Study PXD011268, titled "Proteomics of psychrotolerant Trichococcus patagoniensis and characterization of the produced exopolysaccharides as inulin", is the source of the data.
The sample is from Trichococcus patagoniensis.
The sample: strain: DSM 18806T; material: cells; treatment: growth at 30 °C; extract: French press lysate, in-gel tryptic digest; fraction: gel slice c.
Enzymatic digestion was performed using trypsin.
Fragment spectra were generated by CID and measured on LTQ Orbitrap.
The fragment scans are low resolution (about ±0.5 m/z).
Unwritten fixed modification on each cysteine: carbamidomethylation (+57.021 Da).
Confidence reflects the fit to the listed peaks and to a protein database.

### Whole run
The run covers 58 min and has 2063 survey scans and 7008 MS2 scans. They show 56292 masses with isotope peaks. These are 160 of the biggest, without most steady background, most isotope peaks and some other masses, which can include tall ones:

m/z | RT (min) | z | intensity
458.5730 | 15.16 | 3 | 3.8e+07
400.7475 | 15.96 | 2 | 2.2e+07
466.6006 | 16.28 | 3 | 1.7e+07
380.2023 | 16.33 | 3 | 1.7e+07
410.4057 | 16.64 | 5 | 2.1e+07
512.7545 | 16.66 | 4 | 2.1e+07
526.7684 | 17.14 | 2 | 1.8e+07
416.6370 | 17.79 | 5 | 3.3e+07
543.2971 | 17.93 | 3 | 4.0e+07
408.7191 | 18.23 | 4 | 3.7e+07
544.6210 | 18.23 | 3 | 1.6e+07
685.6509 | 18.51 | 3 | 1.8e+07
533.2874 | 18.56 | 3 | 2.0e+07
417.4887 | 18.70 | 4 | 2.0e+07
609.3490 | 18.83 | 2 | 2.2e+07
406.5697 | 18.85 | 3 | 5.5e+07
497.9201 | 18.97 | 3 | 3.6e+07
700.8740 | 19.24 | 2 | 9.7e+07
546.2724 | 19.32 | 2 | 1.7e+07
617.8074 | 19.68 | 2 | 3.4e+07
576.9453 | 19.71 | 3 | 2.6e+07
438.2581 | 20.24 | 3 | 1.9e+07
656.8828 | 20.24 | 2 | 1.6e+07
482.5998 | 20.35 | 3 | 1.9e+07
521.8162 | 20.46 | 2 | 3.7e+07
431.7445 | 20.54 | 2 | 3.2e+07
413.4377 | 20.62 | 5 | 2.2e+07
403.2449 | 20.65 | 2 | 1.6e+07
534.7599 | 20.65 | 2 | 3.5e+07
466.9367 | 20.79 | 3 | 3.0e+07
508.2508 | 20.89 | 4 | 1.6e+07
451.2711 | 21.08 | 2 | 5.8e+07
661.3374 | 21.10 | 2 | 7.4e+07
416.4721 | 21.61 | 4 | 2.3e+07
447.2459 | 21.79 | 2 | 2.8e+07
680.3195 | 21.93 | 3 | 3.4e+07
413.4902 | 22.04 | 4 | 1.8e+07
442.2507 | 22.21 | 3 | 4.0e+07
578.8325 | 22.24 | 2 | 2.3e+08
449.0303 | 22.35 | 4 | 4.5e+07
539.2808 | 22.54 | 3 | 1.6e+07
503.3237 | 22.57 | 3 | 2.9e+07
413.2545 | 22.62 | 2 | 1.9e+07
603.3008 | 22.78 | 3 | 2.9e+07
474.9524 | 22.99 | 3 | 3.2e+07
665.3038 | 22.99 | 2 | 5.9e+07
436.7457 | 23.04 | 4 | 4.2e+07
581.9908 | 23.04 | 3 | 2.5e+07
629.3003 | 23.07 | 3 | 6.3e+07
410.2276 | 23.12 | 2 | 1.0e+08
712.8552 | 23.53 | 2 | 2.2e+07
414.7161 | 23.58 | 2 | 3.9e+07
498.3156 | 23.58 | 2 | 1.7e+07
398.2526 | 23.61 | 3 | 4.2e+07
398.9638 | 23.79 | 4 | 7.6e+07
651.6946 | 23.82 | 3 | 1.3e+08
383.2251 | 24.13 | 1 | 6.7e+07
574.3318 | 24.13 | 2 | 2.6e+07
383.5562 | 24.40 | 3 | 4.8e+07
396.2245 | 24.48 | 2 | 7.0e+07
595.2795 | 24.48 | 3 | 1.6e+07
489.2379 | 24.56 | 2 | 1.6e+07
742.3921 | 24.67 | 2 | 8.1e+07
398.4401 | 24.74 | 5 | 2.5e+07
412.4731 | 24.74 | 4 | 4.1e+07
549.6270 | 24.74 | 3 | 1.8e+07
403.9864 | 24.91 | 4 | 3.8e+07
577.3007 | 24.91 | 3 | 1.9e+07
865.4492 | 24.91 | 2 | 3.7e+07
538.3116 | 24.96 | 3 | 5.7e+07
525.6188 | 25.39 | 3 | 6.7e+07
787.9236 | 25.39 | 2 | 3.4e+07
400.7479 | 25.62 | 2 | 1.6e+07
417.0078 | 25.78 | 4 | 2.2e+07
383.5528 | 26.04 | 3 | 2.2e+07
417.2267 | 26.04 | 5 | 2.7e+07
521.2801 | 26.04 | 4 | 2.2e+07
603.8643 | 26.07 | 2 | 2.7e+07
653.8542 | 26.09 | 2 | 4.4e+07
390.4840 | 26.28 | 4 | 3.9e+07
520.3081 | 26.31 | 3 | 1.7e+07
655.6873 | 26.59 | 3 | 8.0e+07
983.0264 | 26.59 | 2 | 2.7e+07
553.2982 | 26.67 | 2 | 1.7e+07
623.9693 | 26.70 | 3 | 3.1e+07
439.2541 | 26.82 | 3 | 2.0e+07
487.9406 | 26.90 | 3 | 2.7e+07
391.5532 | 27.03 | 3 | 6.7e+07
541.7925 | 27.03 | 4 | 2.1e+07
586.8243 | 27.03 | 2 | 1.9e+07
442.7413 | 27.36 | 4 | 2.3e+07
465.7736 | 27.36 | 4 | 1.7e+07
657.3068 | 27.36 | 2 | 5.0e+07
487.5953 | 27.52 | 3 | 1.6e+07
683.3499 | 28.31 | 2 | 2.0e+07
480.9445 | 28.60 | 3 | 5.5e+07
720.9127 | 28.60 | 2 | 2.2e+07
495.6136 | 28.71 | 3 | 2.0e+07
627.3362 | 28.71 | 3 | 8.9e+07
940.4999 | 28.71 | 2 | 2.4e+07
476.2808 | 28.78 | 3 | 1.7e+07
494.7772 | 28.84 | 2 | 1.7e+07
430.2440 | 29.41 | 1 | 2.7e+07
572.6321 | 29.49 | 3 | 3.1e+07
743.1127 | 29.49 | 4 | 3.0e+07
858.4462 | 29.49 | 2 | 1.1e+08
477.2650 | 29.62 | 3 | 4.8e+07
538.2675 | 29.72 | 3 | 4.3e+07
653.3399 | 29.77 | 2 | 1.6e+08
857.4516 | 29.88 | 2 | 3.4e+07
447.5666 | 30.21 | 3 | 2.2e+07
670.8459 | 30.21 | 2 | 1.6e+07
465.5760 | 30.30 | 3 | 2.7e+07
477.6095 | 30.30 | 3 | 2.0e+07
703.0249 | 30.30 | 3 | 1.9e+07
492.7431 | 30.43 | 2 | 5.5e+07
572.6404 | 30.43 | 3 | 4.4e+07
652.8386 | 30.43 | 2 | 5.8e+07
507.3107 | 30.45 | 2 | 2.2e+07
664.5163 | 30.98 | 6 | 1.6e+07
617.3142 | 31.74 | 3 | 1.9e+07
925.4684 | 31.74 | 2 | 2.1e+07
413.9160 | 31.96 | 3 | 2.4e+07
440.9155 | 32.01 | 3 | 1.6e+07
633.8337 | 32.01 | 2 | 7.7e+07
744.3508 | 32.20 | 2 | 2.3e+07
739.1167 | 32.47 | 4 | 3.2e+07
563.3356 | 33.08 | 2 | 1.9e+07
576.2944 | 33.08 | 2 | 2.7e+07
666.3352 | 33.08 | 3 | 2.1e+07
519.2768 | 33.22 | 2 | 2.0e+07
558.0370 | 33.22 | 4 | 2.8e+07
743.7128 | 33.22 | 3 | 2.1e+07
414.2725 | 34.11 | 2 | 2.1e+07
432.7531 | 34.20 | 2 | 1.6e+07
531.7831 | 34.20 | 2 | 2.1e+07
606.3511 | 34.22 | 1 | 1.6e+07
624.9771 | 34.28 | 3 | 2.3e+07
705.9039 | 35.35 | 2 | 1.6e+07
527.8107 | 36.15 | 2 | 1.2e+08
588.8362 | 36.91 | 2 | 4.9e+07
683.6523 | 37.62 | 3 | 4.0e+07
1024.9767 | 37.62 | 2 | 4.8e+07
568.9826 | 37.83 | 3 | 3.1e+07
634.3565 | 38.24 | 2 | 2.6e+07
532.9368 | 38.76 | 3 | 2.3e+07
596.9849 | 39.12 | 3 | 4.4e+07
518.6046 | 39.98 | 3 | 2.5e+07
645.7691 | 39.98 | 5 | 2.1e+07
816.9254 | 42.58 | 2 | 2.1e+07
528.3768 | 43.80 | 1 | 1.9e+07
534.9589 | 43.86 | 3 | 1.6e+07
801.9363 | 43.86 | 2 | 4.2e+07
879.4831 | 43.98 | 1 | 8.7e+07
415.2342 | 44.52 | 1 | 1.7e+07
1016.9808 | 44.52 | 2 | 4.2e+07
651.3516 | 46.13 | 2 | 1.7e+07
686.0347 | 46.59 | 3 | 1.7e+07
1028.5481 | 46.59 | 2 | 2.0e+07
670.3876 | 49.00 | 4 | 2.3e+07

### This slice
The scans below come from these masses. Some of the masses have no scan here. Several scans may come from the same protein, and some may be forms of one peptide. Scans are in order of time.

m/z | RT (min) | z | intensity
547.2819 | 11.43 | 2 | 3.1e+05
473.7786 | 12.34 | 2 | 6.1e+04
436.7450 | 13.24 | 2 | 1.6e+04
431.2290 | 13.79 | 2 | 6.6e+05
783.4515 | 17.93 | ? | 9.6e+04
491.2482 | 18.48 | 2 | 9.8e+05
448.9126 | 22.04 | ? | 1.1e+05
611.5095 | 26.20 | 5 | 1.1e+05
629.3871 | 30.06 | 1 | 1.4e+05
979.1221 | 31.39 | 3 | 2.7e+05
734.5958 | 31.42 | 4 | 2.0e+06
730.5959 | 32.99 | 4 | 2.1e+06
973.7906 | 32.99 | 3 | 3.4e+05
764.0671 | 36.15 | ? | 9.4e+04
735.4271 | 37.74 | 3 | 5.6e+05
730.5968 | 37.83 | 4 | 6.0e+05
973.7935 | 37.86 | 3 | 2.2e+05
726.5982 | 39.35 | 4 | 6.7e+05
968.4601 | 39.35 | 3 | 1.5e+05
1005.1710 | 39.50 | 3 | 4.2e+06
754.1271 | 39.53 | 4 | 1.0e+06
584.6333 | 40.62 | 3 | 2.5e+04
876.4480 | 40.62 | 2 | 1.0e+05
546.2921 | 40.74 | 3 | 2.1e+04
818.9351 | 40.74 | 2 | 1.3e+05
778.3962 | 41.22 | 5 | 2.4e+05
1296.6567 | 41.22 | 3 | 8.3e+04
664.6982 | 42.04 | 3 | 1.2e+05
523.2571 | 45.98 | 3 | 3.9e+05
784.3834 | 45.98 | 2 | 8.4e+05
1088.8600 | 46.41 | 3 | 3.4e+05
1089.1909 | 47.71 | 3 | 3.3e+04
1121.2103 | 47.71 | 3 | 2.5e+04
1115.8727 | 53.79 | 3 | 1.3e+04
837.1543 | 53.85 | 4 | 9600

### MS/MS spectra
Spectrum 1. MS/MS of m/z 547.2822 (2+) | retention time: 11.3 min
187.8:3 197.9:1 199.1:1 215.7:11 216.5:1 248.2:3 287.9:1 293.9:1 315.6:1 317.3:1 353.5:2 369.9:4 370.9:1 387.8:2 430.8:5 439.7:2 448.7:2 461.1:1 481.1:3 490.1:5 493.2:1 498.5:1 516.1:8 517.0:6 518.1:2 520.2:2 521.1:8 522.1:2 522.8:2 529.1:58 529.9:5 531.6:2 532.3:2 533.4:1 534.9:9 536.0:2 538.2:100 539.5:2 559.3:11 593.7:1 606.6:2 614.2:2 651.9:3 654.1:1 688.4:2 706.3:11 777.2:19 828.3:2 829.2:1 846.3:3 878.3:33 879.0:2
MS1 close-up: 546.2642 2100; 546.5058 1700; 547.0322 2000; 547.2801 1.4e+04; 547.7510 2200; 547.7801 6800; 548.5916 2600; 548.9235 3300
Possible peptides:
1. NTTAM(+15.99)PTITK | 0.99
Marked peaks: {"parent-H2O²⁺": 538.2, "y8": 878.3, "y7": 777.2, "y5": 559.3, "y6": 706.3, "b2": 215.7, "b5": 534.9, "y9²⁺": 490.1, "b4-H2O": 369.9, "b8": 846.3, "y2": 248.2, "b6-H2O": 614.2, "y8²⁺": 439.7, "b5 M+1": 536.0}

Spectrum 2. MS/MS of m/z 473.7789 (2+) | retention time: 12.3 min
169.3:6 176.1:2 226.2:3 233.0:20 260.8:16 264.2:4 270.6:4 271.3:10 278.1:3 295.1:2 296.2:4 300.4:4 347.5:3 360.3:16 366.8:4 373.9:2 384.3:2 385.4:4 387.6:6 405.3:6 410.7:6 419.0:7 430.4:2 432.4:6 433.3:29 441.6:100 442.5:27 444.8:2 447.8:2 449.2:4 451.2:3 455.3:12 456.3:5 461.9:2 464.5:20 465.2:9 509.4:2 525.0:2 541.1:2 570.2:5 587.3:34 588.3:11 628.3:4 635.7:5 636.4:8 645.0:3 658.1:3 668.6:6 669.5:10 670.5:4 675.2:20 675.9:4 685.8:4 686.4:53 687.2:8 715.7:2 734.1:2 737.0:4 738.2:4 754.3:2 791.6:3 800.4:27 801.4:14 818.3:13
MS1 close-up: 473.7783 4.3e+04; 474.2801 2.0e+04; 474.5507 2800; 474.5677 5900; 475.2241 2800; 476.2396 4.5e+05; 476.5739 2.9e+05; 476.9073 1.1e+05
Possible peptides:
1. M(+15.99)IVGRLNK | 0.98
Marked peaks: {"y6": 686.4, "y5": 587.3, "b7": 800.4, "a2": 233.0, "b3": 360.3, "b7 M+1": 801.4, "y5 M+1": 588.3, "y6 M+1": 687.2}

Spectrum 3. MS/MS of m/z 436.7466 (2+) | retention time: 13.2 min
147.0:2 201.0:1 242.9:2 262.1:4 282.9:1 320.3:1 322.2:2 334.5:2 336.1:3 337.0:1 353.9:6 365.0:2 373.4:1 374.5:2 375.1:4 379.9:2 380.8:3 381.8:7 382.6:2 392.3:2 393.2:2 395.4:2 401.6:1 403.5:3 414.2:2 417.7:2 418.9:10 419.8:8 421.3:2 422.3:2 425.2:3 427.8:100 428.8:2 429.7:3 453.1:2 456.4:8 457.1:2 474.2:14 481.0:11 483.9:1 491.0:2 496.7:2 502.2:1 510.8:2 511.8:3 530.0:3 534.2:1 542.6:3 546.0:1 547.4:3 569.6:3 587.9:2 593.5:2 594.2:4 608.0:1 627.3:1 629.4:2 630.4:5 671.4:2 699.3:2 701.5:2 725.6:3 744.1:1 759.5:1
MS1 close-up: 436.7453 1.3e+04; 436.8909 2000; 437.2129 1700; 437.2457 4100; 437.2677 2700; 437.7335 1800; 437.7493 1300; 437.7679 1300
Possible peptides:
1. QNGVVIDK | 0.85
Marked peaks: {"parent-H2O²⁺": 427.8, "y4": 474.2, "b5-NH3": 481.0, "y6": 630.4, "y2": 262.1, "b6-NH3": 594.2, "y3": 375.1, "y1": 147.0}

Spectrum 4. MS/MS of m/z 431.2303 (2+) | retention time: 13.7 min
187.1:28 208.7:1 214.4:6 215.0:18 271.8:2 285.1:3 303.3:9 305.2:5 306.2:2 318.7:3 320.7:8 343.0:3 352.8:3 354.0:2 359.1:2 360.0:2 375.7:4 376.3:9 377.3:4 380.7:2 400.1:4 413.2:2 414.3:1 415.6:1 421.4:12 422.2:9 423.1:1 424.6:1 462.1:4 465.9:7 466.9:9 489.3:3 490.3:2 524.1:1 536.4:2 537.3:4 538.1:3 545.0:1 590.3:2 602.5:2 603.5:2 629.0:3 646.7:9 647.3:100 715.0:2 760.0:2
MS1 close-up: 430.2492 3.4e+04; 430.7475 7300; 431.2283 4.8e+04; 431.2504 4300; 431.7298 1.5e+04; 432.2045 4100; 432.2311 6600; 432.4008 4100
Possible peptides:
1. TLGQSPMK | 0.99
Marked peaks: {"y6": 647.3, "a2": 187.1, "b2": 215.0, "y4": 462.1, "b4": 400.1}

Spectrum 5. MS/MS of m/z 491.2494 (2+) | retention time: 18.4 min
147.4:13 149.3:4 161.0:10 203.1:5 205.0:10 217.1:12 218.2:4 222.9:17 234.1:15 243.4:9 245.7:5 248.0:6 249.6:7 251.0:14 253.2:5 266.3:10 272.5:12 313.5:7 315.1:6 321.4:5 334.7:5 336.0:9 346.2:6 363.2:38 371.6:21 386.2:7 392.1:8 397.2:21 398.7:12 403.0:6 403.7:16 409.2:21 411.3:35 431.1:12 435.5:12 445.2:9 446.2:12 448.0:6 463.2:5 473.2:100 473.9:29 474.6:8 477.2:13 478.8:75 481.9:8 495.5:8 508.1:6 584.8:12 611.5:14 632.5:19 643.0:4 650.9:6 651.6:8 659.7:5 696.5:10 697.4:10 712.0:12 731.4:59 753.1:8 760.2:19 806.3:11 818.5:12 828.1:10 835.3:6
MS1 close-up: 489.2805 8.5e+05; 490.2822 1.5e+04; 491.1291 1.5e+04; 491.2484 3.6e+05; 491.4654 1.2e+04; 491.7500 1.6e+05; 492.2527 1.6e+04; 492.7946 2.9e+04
Possible peptides:
1. YSVGEGIEK | 0.95
Marked peaks: {"y7": 731.4, "y6": 632.5, "b2": 251.0, "y4": 446.2, "y8": 818.5, "b8": 835.3}

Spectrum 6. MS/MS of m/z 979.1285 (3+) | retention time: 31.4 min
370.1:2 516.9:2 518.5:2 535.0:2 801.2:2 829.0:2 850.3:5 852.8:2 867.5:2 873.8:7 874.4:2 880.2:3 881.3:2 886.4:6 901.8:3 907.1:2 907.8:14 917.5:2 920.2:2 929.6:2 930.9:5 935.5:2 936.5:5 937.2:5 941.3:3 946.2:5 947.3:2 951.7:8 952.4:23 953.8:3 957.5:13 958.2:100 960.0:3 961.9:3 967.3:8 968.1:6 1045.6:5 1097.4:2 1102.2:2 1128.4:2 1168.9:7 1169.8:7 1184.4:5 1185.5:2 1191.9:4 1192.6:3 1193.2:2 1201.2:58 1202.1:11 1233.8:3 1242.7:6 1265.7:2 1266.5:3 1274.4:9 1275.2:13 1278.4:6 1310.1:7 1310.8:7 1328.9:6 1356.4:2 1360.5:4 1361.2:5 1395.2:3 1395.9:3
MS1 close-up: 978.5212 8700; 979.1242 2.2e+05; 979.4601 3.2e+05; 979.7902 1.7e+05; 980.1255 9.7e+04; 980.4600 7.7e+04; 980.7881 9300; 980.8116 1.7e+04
Possible peptides:
1. NTTAM(+15.99)PTITKDLFETASESSM(+15.99)QDKEK | 0.99
Marked peaks: {"y21²⁺": 1201.2, "y24³⁺": 907.8, "y22²⁺": 1274.4, "y23²⁺": 1310.1, "y16²⁺": 930.9, "y10": 1184.4, "y18²⁺": 1045.6, "b25²⁺": 1395.2, "y19²⁺": 1102.2, "y10 M+1": 1185.5, "y12": 1356.4}

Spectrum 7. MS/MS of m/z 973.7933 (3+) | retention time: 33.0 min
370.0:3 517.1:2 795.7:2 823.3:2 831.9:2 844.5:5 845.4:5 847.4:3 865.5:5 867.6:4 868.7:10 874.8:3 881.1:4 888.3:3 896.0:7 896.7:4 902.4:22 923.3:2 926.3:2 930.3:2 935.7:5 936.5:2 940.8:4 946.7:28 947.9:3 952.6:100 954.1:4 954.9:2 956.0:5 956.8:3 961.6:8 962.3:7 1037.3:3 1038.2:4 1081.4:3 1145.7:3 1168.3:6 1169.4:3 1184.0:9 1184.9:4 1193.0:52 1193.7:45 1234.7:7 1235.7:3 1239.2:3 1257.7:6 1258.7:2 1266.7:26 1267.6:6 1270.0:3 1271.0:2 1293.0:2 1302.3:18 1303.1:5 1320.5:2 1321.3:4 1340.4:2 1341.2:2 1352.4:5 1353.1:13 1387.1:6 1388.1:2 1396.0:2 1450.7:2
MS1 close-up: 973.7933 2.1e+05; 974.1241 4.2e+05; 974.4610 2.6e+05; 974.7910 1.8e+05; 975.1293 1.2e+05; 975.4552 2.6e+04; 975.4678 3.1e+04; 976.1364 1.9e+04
Compared with scan 6, this peptide measures about 16.01 Da lighter. Shifted by that mass, divided by the ion's charge: scan 6's y21²⁺ to 1193.0, y22²⁺ to 1266.7, y23²⁺ to 1302.3, y24³⁺ to 902.4.
Possible peptides:
1. NTTAM(+15.99)PTITKDLFETASESSMQDKEK | 0.99
Marked peaks: {"y8": 952.6, "y21²⁺": 1193.0, "y22²⁺": 1266.7, "y24³⁺": 902.4, "y23²⁺": 1302.3, "y24²⁺": 1353.1, "y23³⁺": 868.7, "y21-H2O²⁺": 1184.0, "y7-H2O": 847.4, "b13": 1450.7}

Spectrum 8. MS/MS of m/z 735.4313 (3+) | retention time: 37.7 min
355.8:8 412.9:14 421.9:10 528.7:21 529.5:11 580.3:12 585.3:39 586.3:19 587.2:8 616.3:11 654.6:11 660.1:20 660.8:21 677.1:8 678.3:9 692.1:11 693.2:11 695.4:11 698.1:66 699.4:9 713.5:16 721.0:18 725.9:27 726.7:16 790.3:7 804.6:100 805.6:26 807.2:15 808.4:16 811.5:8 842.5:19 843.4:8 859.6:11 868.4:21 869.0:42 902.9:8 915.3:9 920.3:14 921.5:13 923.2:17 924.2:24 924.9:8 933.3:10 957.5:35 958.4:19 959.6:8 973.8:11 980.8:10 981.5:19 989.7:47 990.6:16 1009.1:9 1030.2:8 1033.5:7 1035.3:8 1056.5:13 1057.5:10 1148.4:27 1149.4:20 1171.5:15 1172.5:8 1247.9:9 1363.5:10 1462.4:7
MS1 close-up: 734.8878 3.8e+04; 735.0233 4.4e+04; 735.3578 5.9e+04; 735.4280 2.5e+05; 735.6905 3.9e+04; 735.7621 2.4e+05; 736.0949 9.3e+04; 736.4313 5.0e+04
Possible peptides:
1. (+42.01)-AINQKPLLLDVDEKPEVLK | 0.90
Marked peaks: {"y14²⁺": 804.6, "y18³⁺": 698.1, "y17²⁺": 989.7, "y5": 585.3, "y8": 957.5, "y15²⁺": 868.4, "y9²⁺": 528.7, "y17³⁺": 660.1, "y8 M+1": 958.4, "y7": 842.5, "y6": 713.5, "y10": 1171.5, "y9": 1056.5, "b5-NH3": 580.3, "y6-H2O": 695.4, "y9 M+1": 1057.5, "y7²⁺": 421.9, "y12²⁺": 699.4, "y10 M+1": 1172.5, "y7 M+1": 843.4, "b9": 1033.5, "b7-NH3": 790.3}

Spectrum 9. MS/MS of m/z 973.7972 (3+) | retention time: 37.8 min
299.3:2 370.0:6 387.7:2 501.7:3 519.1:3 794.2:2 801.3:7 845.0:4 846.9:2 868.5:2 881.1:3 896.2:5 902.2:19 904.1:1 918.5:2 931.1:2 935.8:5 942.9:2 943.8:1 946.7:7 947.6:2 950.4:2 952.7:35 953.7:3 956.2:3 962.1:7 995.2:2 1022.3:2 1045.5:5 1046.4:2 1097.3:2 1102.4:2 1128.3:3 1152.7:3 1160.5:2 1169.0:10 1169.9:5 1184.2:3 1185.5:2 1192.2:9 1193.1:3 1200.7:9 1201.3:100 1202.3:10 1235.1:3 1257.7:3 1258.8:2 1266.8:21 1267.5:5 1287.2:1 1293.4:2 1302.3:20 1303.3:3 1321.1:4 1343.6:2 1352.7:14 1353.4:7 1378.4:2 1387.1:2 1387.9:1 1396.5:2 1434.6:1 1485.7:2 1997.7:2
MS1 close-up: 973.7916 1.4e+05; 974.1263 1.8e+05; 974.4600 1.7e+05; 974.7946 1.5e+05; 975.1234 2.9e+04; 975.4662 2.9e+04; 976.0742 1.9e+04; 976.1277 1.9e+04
Same precursor as scan 7, but 5 min later. A modification may sit on another residue here, which would move the fragments between the two sites. Recurring here: scan 7's y22²⁺, y23²⁺, y24²⁺ and y24³⁺.
Possible peptides:
1. NTTAMPTITKDLFETASESSM(+15.99)QDKEK | 0.99
Marked peaks: {"y22²⁺": 1266.8, "y23²⁺": 1302.3, "y24³⁺": 902.2, "y24²⁺": 1352.7, "b22-H2O²⁺ or y21-H2O²⁺": 1192.2, "y21²⁺ or b22²⁺": 1200.7, "y21³⁺": 801.3, "y18²⁺": 1045.5, "y25³⁺": 935.8, "y22³⁺": 845.0, "y22-H2O²⁺": 1257.7, "y20²⁺": 1152.7, "y19²⁺": 1102.4, "y24-H2O²⁺": 1343.6, "y17²⁺": 995.2, "b25²⁺": 1387.1, "y13": 1485.7}

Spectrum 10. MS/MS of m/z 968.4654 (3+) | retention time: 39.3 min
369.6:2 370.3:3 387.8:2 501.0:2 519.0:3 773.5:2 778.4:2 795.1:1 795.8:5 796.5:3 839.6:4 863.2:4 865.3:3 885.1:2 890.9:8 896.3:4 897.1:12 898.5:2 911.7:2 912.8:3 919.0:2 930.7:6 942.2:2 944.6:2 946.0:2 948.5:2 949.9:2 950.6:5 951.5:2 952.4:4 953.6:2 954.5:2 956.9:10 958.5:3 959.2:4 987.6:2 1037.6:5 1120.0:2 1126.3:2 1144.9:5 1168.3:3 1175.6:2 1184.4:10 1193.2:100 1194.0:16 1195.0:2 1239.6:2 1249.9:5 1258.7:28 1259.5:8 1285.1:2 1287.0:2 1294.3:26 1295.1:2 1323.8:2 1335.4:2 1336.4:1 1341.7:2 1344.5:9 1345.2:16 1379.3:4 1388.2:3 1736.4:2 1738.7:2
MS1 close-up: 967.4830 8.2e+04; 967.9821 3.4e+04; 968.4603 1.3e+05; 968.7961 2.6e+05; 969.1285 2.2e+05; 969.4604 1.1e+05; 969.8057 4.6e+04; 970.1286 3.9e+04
Relative to scan 7, this peptide measures about 15.98 Da lighter. The peaks in common include scan 7's y8. Shifted by that mass, divided by the ion's charge: scan 7's y22²⁺ to 1258.7, y23²⁺ to 1294.3, y23³⁺ to 863.2, y24³⁺ to 897.1.
Possible peptides:
1. NTTAMPTITKDLFETASESSMQDKEK | 0.99
Marked peaks: {"y21²⁺ or b22²⁺": 1193.2, "y22²⁺": 1258.7, "y23²⁺": 1294.3, "y24³⁺": 897.1, "y24²⁺": 1344.5, "y24-H2O³⁺": 890.9, "y25³⁺": 930.7, "y18²⁺": 1037.6, "y20²⁺": 1144.9, "y8": 952.4, "b25²⁺": 1379.3, "y23³⁺": 863.2, "y22³⁺": 839.6, "b4-H2O": 370.3, "y23-H2O²⁺": 1285.1}

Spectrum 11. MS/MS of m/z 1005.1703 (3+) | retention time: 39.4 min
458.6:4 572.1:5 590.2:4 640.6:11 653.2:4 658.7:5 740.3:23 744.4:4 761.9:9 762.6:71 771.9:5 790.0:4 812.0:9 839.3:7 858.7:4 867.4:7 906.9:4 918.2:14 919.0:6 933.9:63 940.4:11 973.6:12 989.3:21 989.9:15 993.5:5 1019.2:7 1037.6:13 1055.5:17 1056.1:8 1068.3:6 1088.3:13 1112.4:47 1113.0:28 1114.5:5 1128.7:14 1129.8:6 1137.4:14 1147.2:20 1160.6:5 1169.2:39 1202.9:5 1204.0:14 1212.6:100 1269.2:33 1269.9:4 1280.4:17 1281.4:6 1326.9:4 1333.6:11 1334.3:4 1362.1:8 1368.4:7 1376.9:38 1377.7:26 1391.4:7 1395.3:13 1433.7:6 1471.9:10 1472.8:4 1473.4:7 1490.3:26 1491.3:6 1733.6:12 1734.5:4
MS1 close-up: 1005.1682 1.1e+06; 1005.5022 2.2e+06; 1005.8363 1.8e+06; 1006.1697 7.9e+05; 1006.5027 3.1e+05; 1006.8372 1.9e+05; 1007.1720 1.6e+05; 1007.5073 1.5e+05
Possible peptides:
1. FLSEISLNDQPFVKDPDQTVSQYAGSK | 0.99
Marked peaks: {"y22²⁺": 1212.6, "y14²⁺": 762.6, "y17²⁺": 933.9, "y20²⁺": 1112.4, "y21²⁺": 1169.2, "y25²⁺": 1376.9, "y23²⁺": 1269.2, "b13": 1490.3, "y7": 740.3, "y18-NH3²⁺ or y18-H2O²⁺": 989.3, "b10": 1147.2, "y12": 1280.4, "y19²⁺": 1055.5, "y25³⁺": 918.2, "b20-H2O²⁺ or b20-NH3²⁺": 1128.7, "b20²⁺": 1137.4, "y22-NH3²⁺ or y22-H2O²⁺": 1204.0, "b18²⁺": 1037.6, "y13": 1395.3, "b19²⁺": 1088.3, "b15": 1733.6, "b17²⁺": 973.6, "y9": 940.4, "y24²⁺": 1333.6, "y12²⁺": 640.6, "y15²⁺": 812.0, "b24²⁺": 1362.1, "b15²⁺": 867.4, "b13-NH3": 1473.4, "b9": 1019.2, "y8": 839.3, "b12": 1391.4, "b13 M+1": 1491.3, "y10": 1068.3, "y12 M+1": 1281.4, "b5-H2O": 572.1, "b16-H2O²⁺": 906.9, "b7": 790.0, "b15 M+1": 1734.5, "y6": 653.2}

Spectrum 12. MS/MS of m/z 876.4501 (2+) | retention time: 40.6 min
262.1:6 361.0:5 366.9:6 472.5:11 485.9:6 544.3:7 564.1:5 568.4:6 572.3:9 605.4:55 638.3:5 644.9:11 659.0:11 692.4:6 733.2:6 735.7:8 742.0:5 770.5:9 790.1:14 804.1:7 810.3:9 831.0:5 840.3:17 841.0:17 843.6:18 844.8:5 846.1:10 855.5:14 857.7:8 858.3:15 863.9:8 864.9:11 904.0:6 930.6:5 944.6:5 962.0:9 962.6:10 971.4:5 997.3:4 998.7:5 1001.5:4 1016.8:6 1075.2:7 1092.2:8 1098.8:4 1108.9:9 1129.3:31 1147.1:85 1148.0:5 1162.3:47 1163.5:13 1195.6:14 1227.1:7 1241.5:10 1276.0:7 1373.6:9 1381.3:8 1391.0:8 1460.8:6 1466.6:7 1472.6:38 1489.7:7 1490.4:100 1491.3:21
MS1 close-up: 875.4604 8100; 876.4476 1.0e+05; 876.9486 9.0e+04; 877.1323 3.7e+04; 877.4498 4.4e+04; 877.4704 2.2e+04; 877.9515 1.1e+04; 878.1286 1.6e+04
Relative to scan 11, this peptide measures about 1261.60 Da lighter. The peaks in common include that scan's b7, b10 and b13. Moved by the same mass, divided by the ion's charge: that scan's y23²⁺ to 638.3 (y11²⁺ here).
Possible peptides:
1. FLSEISLNDQPFVKD | 0.99
Marked peaks: {"b13": 1490.4, "b10": 1147.1, "y5": 605.4, "y10": 1162.3, "b13-H2O": 1472.6, "b10-H2O": 1129.3, "b7": 790.1, "y10 M+1": 1163.5, "y8-H2O²⁺": 472.5, "b6-H2O": 659.0, "b12-H2O": 1373.6, "y8": 962.0, "y9": 1075.2, "y6": 733.2, "b8": 904.0, "y2": 262.1, "y7-NH3": 831.0, "b10 M+1": 1148.0, "y3": 361.0, "y11²⁺": 638.3}

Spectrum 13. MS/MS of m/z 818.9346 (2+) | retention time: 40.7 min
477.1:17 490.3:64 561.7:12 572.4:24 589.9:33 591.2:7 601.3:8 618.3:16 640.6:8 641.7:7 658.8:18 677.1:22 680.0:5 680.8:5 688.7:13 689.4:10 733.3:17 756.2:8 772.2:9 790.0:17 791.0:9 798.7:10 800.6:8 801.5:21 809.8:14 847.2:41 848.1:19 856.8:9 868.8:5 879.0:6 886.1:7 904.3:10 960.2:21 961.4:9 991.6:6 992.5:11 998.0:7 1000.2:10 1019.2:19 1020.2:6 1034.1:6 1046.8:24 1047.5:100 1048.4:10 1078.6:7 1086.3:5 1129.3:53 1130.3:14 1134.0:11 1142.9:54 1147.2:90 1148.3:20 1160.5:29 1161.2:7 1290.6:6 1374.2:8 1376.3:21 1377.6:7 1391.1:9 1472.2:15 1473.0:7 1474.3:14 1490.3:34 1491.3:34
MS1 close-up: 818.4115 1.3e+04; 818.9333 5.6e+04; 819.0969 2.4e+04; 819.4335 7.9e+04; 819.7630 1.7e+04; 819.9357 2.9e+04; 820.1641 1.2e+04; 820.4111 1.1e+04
Against scan 12, this peptide measures about 115.03 Da lighter. Recurring here: scan 12's b8 and b10. Moved by the same mass: that scan's y5 to 490.3 (y4 here), y6 to 618.3 (y5 here), y8 to 847.2 (y7 here), y9 to 960.2 (y8 here), y10 to 1047.5 (y9 here).
Possible peptides:
1. FLSEISLNDQPFVK | 0.99
Marked peaks: {"y9": 1047.5, "b10": 1147.2, "y4": 490.3, "b10-H2O": 1129.3, "y7": 847.2, "b5": 589.9, "y10": 1160.5, "b6": 677.1, "y8": 960.2, "y12": 1376.3, "b10 M+1": 1148.3, "y7 M+1": 848.1, "b9": 1019.2, "y6": 733.3, "b4": 477.1, "y5": 618.3, "parent-H2O²⁺": 809.8, "b10-H2O M+1": 1130.3, "y12²⁺": 688.7, "y9 M+1": 1048.4, "b8": 904.3, "b7-H2O": 772.2, "y8 M+1": 961.4, "b8-H2O": 886.1, "b9 M+1": 1020.2}

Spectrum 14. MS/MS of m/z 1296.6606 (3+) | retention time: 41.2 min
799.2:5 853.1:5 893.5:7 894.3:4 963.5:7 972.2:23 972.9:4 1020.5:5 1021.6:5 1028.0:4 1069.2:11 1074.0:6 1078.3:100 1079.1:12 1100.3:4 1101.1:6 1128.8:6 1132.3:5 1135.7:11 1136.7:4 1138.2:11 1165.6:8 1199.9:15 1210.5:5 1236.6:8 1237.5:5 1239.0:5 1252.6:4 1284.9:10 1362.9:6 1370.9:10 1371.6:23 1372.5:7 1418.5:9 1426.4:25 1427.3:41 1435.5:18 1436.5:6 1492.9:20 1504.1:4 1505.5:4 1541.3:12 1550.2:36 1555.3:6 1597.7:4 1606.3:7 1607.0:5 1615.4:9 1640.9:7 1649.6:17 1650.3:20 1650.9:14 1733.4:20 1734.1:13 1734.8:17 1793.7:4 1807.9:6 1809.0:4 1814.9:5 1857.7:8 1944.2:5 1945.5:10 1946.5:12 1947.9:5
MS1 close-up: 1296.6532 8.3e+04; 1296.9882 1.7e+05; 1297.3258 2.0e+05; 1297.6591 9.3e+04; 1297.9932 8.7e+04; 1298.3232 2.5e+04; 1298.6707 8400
Against scan 11, this peptide measures about 874.47 Da heavier. Shared peaks include scan 11's b15. Shifted by that mass, divided by the ion's charge: that scan's y12²⁺ to 1078.3 (y21²⁺ here), y17²⁺ to 1371.6 (y26²⁺ here), y19²⁺ to 1492.9 (y28²⁺ here), y21²⁺ to 1606.3 (y30²⁺ here), y22²⁺ to 1649.6 (y31²⁺ here).
Possible peptides:
1. FLSEISLNDQPFVKDPDQTVSQYAGSKGGAVTSFVR | 0.99
Marked peaks: {"y21²⁺": 1078.3, "y29²⁺": 1550.2, "y27-NH3²⁺ or y27-H2O²⁺": 1426.4, "y26²⁺": 1371.6, "y19²⁺": 972.2, "b15": 1733.4, "y28²⁺": 1492.9, "y27²⁺": 1435.5, "y31²⁺": 1649.6, "y23²⁺ or b34-NH3³⁺": 1199.9, "b33²⁺": 1734.1, "b17 M+1": 1946.5, "y22²⁺": 1135.7, "y21-NH3²⁺ or y21-H2O²⁺": 1069.2, "b17": 1945.5, "y13 or b22-NH3²⁺": 1236.6, "y30²⁺": 1606.3, "b34²⁺": 1807.9}

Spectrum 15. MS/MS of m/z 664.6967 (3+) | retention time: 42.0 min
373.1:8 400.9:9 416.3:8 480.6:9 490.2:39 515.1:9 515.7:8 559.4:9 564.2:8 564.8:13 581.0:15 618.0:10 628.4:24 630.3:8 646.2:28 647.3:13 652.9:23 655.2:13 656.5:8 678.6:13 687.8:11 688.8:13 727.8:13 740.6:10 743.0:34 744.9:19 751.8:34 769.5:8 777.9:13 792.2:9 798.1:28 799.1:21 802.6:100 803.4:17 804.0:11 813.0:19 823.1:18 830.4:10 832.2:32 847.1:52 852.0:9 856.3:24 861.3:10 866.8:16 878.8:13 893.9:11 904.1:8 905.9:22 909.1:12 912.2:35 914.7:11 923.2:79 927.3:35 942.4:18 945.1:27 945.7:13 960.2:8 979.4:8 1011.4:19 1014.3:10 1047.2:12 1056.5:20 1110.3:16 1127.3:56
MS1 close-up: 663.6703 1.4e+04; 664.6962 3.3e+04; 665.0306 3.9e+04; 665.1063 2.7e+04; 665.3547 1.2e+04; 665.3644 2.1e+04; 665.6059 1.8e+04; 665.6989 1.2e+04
Against scan 13, this peptide measures about 355.21 Da heavier. Shared peaks include that scan's y4, y5, y7, y8, y9 and y12²⁺. Shifted by that mass: scan 13's b4 to 832.2 (b7 here).
Possible peptides:
1. LNKFLSEISLNDQPFVK | 0.99
Marked peaks: {"b16²⁺": 923.2, "y7": 847.1, "y4": 490.2, "b13²⁺": 751.8, "b7": 832.2, "y10²⁺": 581.0, "y12²⁺": 688.8, "y9": 1047.2, "b12²⁺": 687.8, "y5": 618.0, "y8²⁺": 480.6, "b11²⁺": 630.3, "y8": 960.2}

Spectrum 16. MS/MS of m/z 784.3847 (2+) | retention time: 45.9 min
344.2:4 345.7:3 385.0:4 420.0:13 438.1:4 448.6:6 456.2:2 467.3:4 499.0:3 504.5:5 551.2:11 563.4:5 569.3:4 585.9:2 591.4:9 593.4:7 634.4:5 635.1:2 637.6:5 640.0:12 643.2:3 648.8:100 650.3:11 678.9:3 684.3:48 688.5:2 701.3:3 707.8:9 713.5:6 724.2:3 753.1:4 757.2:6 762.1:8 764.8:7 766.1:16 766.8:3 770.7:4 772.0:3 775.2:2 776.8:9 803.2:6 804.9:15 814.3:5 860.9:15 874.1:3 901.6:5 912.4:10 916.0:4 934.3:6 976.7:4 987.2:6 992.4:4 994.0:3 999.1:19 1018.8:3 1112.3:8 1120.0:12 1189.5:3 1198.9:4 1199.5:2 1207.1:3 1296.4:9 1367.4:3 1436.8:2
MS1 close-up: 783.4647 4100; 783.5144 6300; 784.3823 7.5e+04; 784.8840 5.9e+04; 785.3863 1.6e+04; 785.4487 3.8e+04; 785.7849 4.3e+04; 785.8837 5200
Possible peptides:
1. ISAPSLSFMADSWR | 0.99
Marked peaks: {"y11²⁺": 648.8, "y12²⁺": 684.3, "y8": 999.1, "b6-H2O": 551.2, "y7": 912.4, "y10-H2O²⁺": 591.4, "y11": 1296.4, "y9": 1112.3, "b9": 934.3, "b8": 803.2, "b10-H2O": 987.2, "b5-H2O": 438.1, "y2-NH3": 344.2, "b6": 569.3, "b12-H2O": 1189.5, "y12": 1367.4, "b5": 456.2, "y10": 1199.5}

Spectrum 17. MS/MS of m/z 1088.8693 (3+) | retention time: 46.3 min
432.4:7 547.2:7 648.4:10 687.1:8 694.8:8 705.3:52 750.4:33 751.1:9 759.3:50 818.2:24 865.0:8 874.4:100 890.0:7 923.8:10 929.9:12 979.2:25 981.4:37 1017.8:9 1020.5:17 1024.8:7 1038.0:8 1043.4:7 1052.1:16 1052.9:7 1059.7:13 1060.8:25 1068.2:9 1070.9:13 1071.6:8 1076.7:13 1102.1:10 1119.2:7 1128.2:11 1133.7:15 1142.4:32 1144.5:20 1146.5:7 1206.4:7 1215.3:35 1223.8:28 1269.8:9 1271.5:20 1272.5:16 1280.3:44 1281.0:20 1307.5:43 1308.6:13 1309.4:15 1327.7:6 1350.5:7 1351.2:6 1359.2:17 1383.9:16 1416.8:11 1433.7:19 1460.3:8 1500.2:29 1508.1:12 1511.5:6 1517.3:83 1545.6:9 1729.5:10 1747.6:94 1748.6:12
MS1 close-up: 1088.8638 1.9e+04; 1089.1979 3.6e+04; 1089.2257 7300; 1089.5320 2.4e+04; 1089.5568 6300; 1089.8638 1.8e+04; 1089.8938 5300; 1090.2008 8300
Possible peptides:
1. QNGVVIDKYEASNVPEDVYYYLGTDSLGR | 0.99
Marked peaks: {"y15²⁺": 874.4, "y15": 1747.6, "b27²⁺": 1517.3, "y7": 705.3, "b14²⁺": 759.3, "b22²⁺": 1280.3, "y11": 1307.5, "y9": 981.4, "b21-H2O²⁺ or b21-NH3²⁺": 1215.3, "b14-H2O²⁺": 750.4, "b20²⁺": 1142.4, "b21²⁺": 1223.8, "b18²⁺": 979.2, "b19²⁺": 1060.8, "y8": 818.2, "y10": 1144.5, "b22-H2O²⁺": 1271.5, "y25²⁺": 1433.7, "b19-H2O²⁺": 1052.1, "y24²⁺": 1383.9, "b23²⁺": 1309.4, "b20-H2O²⁺": 1133.7, "y11 M+1": 1308.6, "y15 M+1": 1748.6, "b17²⁺": 929.9, "b27-H2O²⁺": 1508.1, "b25²⁺": 1416.8, "y16²⁺": 923.8, "y6": 648.4, "b28²⁺": 1545.6, "y22²⁺": 1269.8, "y7-H2O": 687.1, "b24-H2O²⁺": 1350.5, "y18²⁺": 1024.8, "y21²⁺": 1206.4, "y5": 547.2, "y4": 432.4, "b10": 1146.5, "y27²⁺": 1511.5, "y23²⁺": 1327.7}

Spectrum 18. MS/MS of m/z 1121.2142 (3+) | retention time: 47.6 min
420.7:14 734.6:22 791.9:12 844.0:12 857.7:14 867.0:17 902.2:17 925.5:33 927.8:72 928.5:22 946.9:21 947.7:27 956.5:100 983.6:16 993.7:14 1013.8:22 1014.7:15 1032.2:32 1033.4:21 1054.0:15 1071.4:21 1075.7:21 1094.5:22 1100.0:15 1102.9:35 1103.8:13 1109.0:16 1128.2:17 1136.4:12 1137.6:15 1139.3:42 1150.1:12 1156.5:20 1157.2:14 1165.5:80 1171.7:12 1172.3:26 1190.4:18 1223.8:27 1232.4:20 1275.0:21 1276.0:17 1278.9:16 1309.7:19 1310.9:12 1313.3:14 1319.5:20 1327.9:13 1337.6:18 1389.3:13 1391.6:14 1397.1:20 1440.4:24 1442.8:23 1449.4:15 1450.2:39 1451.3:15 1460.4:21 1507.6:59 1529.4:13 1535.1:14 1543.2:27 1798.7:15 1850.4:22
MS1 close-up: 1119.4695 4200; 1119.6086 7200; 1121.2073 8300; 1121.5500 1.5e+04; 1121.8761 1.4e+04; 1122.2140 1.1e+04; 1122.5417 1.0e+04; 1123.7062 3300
Possible peptides:
1. TLM(+15.99)GDGVATAVSAFIGGPANTTYGENTGVIGM(+15.99)TR | 0.50
Marked peaks: {"y19²⁺": 956.5, "y23²⁺": 1165.5, "y18²⁺": 927.8, "b16": 1507.6, "b14": 1337.6, "b13": 1190.4, "b19²⁺": 867.0}

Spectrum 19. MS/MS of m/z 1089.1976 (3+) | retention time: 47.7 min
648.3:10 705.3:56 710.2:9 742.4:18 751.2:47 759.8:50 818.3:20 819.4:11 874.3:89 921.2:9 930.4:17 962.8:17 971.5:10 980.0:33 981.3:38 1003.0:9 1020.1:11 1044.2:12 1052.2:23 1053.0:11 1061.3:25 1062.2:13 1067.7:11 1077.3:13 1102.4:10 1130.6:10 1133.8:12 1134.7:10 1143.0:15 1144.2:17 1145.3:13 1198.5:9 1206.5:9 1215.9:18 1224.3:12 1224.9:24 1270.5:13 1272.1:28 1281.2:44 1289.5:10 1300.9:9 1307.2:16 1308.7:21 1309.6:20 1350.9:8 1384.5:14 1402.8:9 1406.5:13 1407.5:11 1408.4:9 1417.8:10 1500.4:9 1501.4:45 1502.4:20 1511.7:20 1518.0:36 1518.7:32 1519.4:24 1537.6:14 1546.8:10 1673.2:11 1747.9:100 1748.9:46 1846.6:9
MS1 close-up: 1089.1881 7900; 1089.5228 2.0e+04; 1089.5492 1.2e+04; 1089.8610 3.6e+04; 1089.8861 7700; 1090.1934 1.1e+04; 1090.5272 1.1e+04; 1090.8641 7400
Compared with scan 17, the neutral mass is about 0.98 Da heavier. The peaks in common include scan 17's y6, y7, y8, y15, y15²⁺, y21²⁺ and y27²⁺.
Possible peptides:
1. QN(+0.98)GVVIDKYEASNVPEDVYYYLGTDSLGR | 0.75
2. QNGVVIDKYEASN(+0.98)VPEDVYYYLGTDSLGR | 0.15
3. Q(+0.98)NGVVIDKYEASNVPEDVYYYLGTDSLGR | 0.05
These differ only in where the modification sits.
Marked peaks, taking the likeliest candidate: {"y15": 1747.9, "y15²⁺": 874.3, "y7": 705.3, "b14²⁺": 759.8, "y15 M+1": 1748.9, "b22²⁺": 1281.2, "y9 or y17²⁺": 981.3, "b27²⁺": 1518.0, "b18²⁺": 980.0, "b14": 1518.7, "b22-H2O²⁺": 1272.1, "b19²⁺": 1061.3, "b21²⁺": 1224.9, "y8": 818.3, "y27²⁺": 1511.7, "b17²⁺": 930.4, "b20²⁺": 1143.0, "y24²⁺": 1384.5, "y12": 1406.5, "y22²⁺": 1270.5, "y8 M+1": 819.4, "y12 M+1": 1407.5, "b25²⁺": 1417.8, "y6": 648.3, "y21²⁺": 1206.5, "b13²⁺ or b7-NH3": 710.2}

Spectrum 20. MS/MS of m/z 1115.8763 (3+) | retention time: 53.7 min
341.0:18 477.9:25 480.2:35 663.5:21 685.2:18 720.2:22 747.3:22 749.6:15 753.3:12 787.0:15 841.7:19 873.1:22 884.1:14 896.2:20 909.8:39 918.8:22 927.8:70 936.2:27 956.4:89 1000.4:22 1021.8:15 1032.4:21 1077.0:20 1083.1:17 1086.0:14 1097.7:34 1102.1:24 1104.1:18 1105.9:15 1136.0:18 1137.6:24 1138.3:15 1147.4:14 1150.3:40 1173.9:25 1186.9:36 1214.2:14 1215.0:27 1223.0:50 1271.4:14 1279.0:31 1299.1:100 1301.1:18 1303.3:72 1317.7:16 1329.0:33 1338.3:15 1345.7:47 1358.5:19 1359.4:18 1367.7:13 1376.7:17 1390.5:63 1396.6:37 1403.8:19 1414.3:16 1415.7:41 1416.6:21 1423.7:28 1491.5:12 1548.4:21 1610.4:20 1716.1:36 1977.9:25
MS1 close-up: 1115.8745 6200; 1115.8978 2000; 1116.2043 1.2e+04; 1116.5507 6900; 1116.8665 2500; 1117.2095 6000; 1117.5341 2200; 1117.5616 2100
Possible peptides:
1. TLMGDGVATAVSAFIGGPANTTYGENTGVIGM(+15.99)TR | 0.90
Marked peaks: {"b27²⁺": 1299.1, "y19²⁺": 956.4, "y18²⁺": 927.8, "y11": 1150.3, "y13-H2O": 1396.6, "y4": 480.2, "y24²⁺": 1215.0, "y26²⁺": 1301.1}

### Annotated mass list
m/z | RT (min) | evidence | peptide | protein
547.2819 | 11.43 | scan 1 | NTTAM(+15.99)PTITK | Oligopeptide transport system permease protein (A0A2T5IKX8)
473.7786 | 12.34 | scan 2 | M(+15.99)IVGRLNK | tsf
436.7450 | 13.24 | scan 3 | QNGVVIDK | Oligopeptide transport system permease protein (A0A2T5IKX8)
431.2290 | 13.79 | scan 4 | TLGQSPMK | Oligopeptide transport system permease protein (A0A2T5IKX8)
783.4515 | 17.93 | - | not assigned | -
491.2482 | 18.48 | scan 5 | YSVGEGIEK | tsf
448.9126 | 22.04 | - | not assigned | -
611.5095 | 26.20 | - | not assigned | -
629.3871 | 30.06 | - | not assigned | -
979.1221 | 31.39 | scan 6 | NTTAM(+15.99)PTITKDLFETASESSM(+15.99)QDKEK | Oligopeptide transport system permease protein (A0A2T5IKX8)
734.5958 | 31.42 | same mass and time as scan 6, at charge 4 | NTTAM(+15.99)PTITKDLFETASESSM(+15.99)QDKEK | Oligopeptide transport system permease protein (A0A2T5IKX8)
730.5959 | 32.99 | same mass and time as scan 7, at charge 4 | NTTAM(+15.99)PTITKDLFETASESSMQDKEK | Oligopeptide transport system permease protein (A0A2T5IKX8)
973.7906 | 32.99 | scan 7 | NTTAM(+15.99)PTITKDLFETASESSMQDKEK | Oligopeptide transport system permease protein (A0A2T5IKX8)
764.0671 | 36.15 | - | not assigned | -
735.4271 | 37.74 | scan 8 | (+42.01)-AINQKPLLLDVDEKPEVLK | Uracil permease (A0A2T5IPP9)
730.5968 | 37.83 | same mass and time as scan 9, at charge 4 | NTTAMPTITKDLFETASESSM(+15.99)QDKEK | Oligopeptide transport system permease protein (A0A2T5IKX8)
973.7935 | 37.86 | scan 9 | NTTAMPTITKDLFETASESSM(+15.99)QDKEK | Oligopeptide transport system permease protein (A0A2T5IKX8)
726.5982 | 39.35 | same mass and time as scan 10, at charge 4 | NTTAMPTITKDLFETASESSMQDKEK | Oligopeptide transport system permease protein (A0A2T5IKX8)
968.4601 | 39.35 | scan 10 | NTTAMPTITKDLFETASESSMQDKEK | Oligopeptide transport system permease protein (A0A2T5IKX8)
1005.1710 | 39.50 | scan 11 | FLSEISLNDQPFVKDPDQTVSQYAGSK | tsf
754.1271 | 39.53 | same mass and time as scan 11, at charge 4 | FLSEISLNDQPFVKDPDQTVSQYAGSK | tsf
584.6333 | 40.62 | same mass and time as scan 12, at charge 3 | FLSEISLNDQPFVKD | tsf
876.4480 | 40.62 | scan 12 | FLSEISLNDQPFVKD | tsf
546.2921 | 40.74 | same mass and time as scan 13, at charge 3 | FLSEISLNDQPFVK | tsf
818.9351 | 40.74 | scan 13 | FLSEISLNDQPFVK | tsf
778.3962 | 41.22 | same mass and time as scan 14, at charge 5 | FLSEISLNDQPFVKDPDQTVSQYAGSKGGAVTSFVR | tsf
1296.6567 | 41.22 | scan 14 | FLSEISLNDQPFVKDPDQTVSQYAGSKGGAVTSFVR | tsf
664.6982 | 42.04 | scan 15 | LNKFLSEISLNDQPFVK | tsf
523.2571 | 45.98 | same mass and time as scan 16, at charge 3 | ISAPSLSFMADSWR | Oligopeptide transport system permease protein (A0A2T5IKX8)
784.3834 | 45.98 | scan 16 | ISAPSLSFMADSWR | Oligopeptide transport system permease protein (A0A2T5IKX8)
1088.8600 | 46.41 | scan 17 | QNGVVIDKYEASNVPEDVYYYLGTDSLGR | Oligopeptide transport system permease protein (A0A2T5IKX8)
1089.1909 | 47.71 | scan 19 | QN(+0.98)GVVIDKYEASNVPEDVYYYLGTDSLGR (site uncertain) | Oligopeptide transport system permease protein (A0A2T5IKX8)
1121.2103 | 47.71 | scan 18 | TLM(+15.99)GDGVATAVSAFIGGPANTTYGENTGVIGM(+15.99)TR (uncertain) | Uracil permease (A0A2T5IPP9), if the peptide is right
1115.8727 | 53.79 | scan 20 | TLMGDGVATAVSAFIGGPANTTYGENTGVIGM(+15.99)TR | Uracil permease (A0A2T5IPP9)
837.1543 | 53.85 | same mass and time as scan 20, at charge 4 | TLMGDGVATAVSAFIGGPANTTYGENTGVIGM(+15.99)TR | Uracil permease (A0A2T5IPP9)

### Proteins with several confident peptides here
- Scans 1, 3, 4, 6, 7, 9, 10, 16, 17 and 19: 6 peptides of Oligopeptide transport system permease protein (C8U37_10836, A0A2T5IKX8). These scans cover residues 8-47, 108-136 and 246-253 of its 348 residues.
- Scans 2, 5, 11, 12, 13, 14 and 15: 7 peptides of Elongation factor Ts (tsf, A0A2T5IK99). These scans cover residues 226-278 of its 293 residues.
- Scans 8 and 20: 2 peptides of Uracil permease (C8U37_103146, A0A2T5IPP9). These scans cover residues 2-20 and 279-312 of its 442 residues. Scan 18 may belong here too.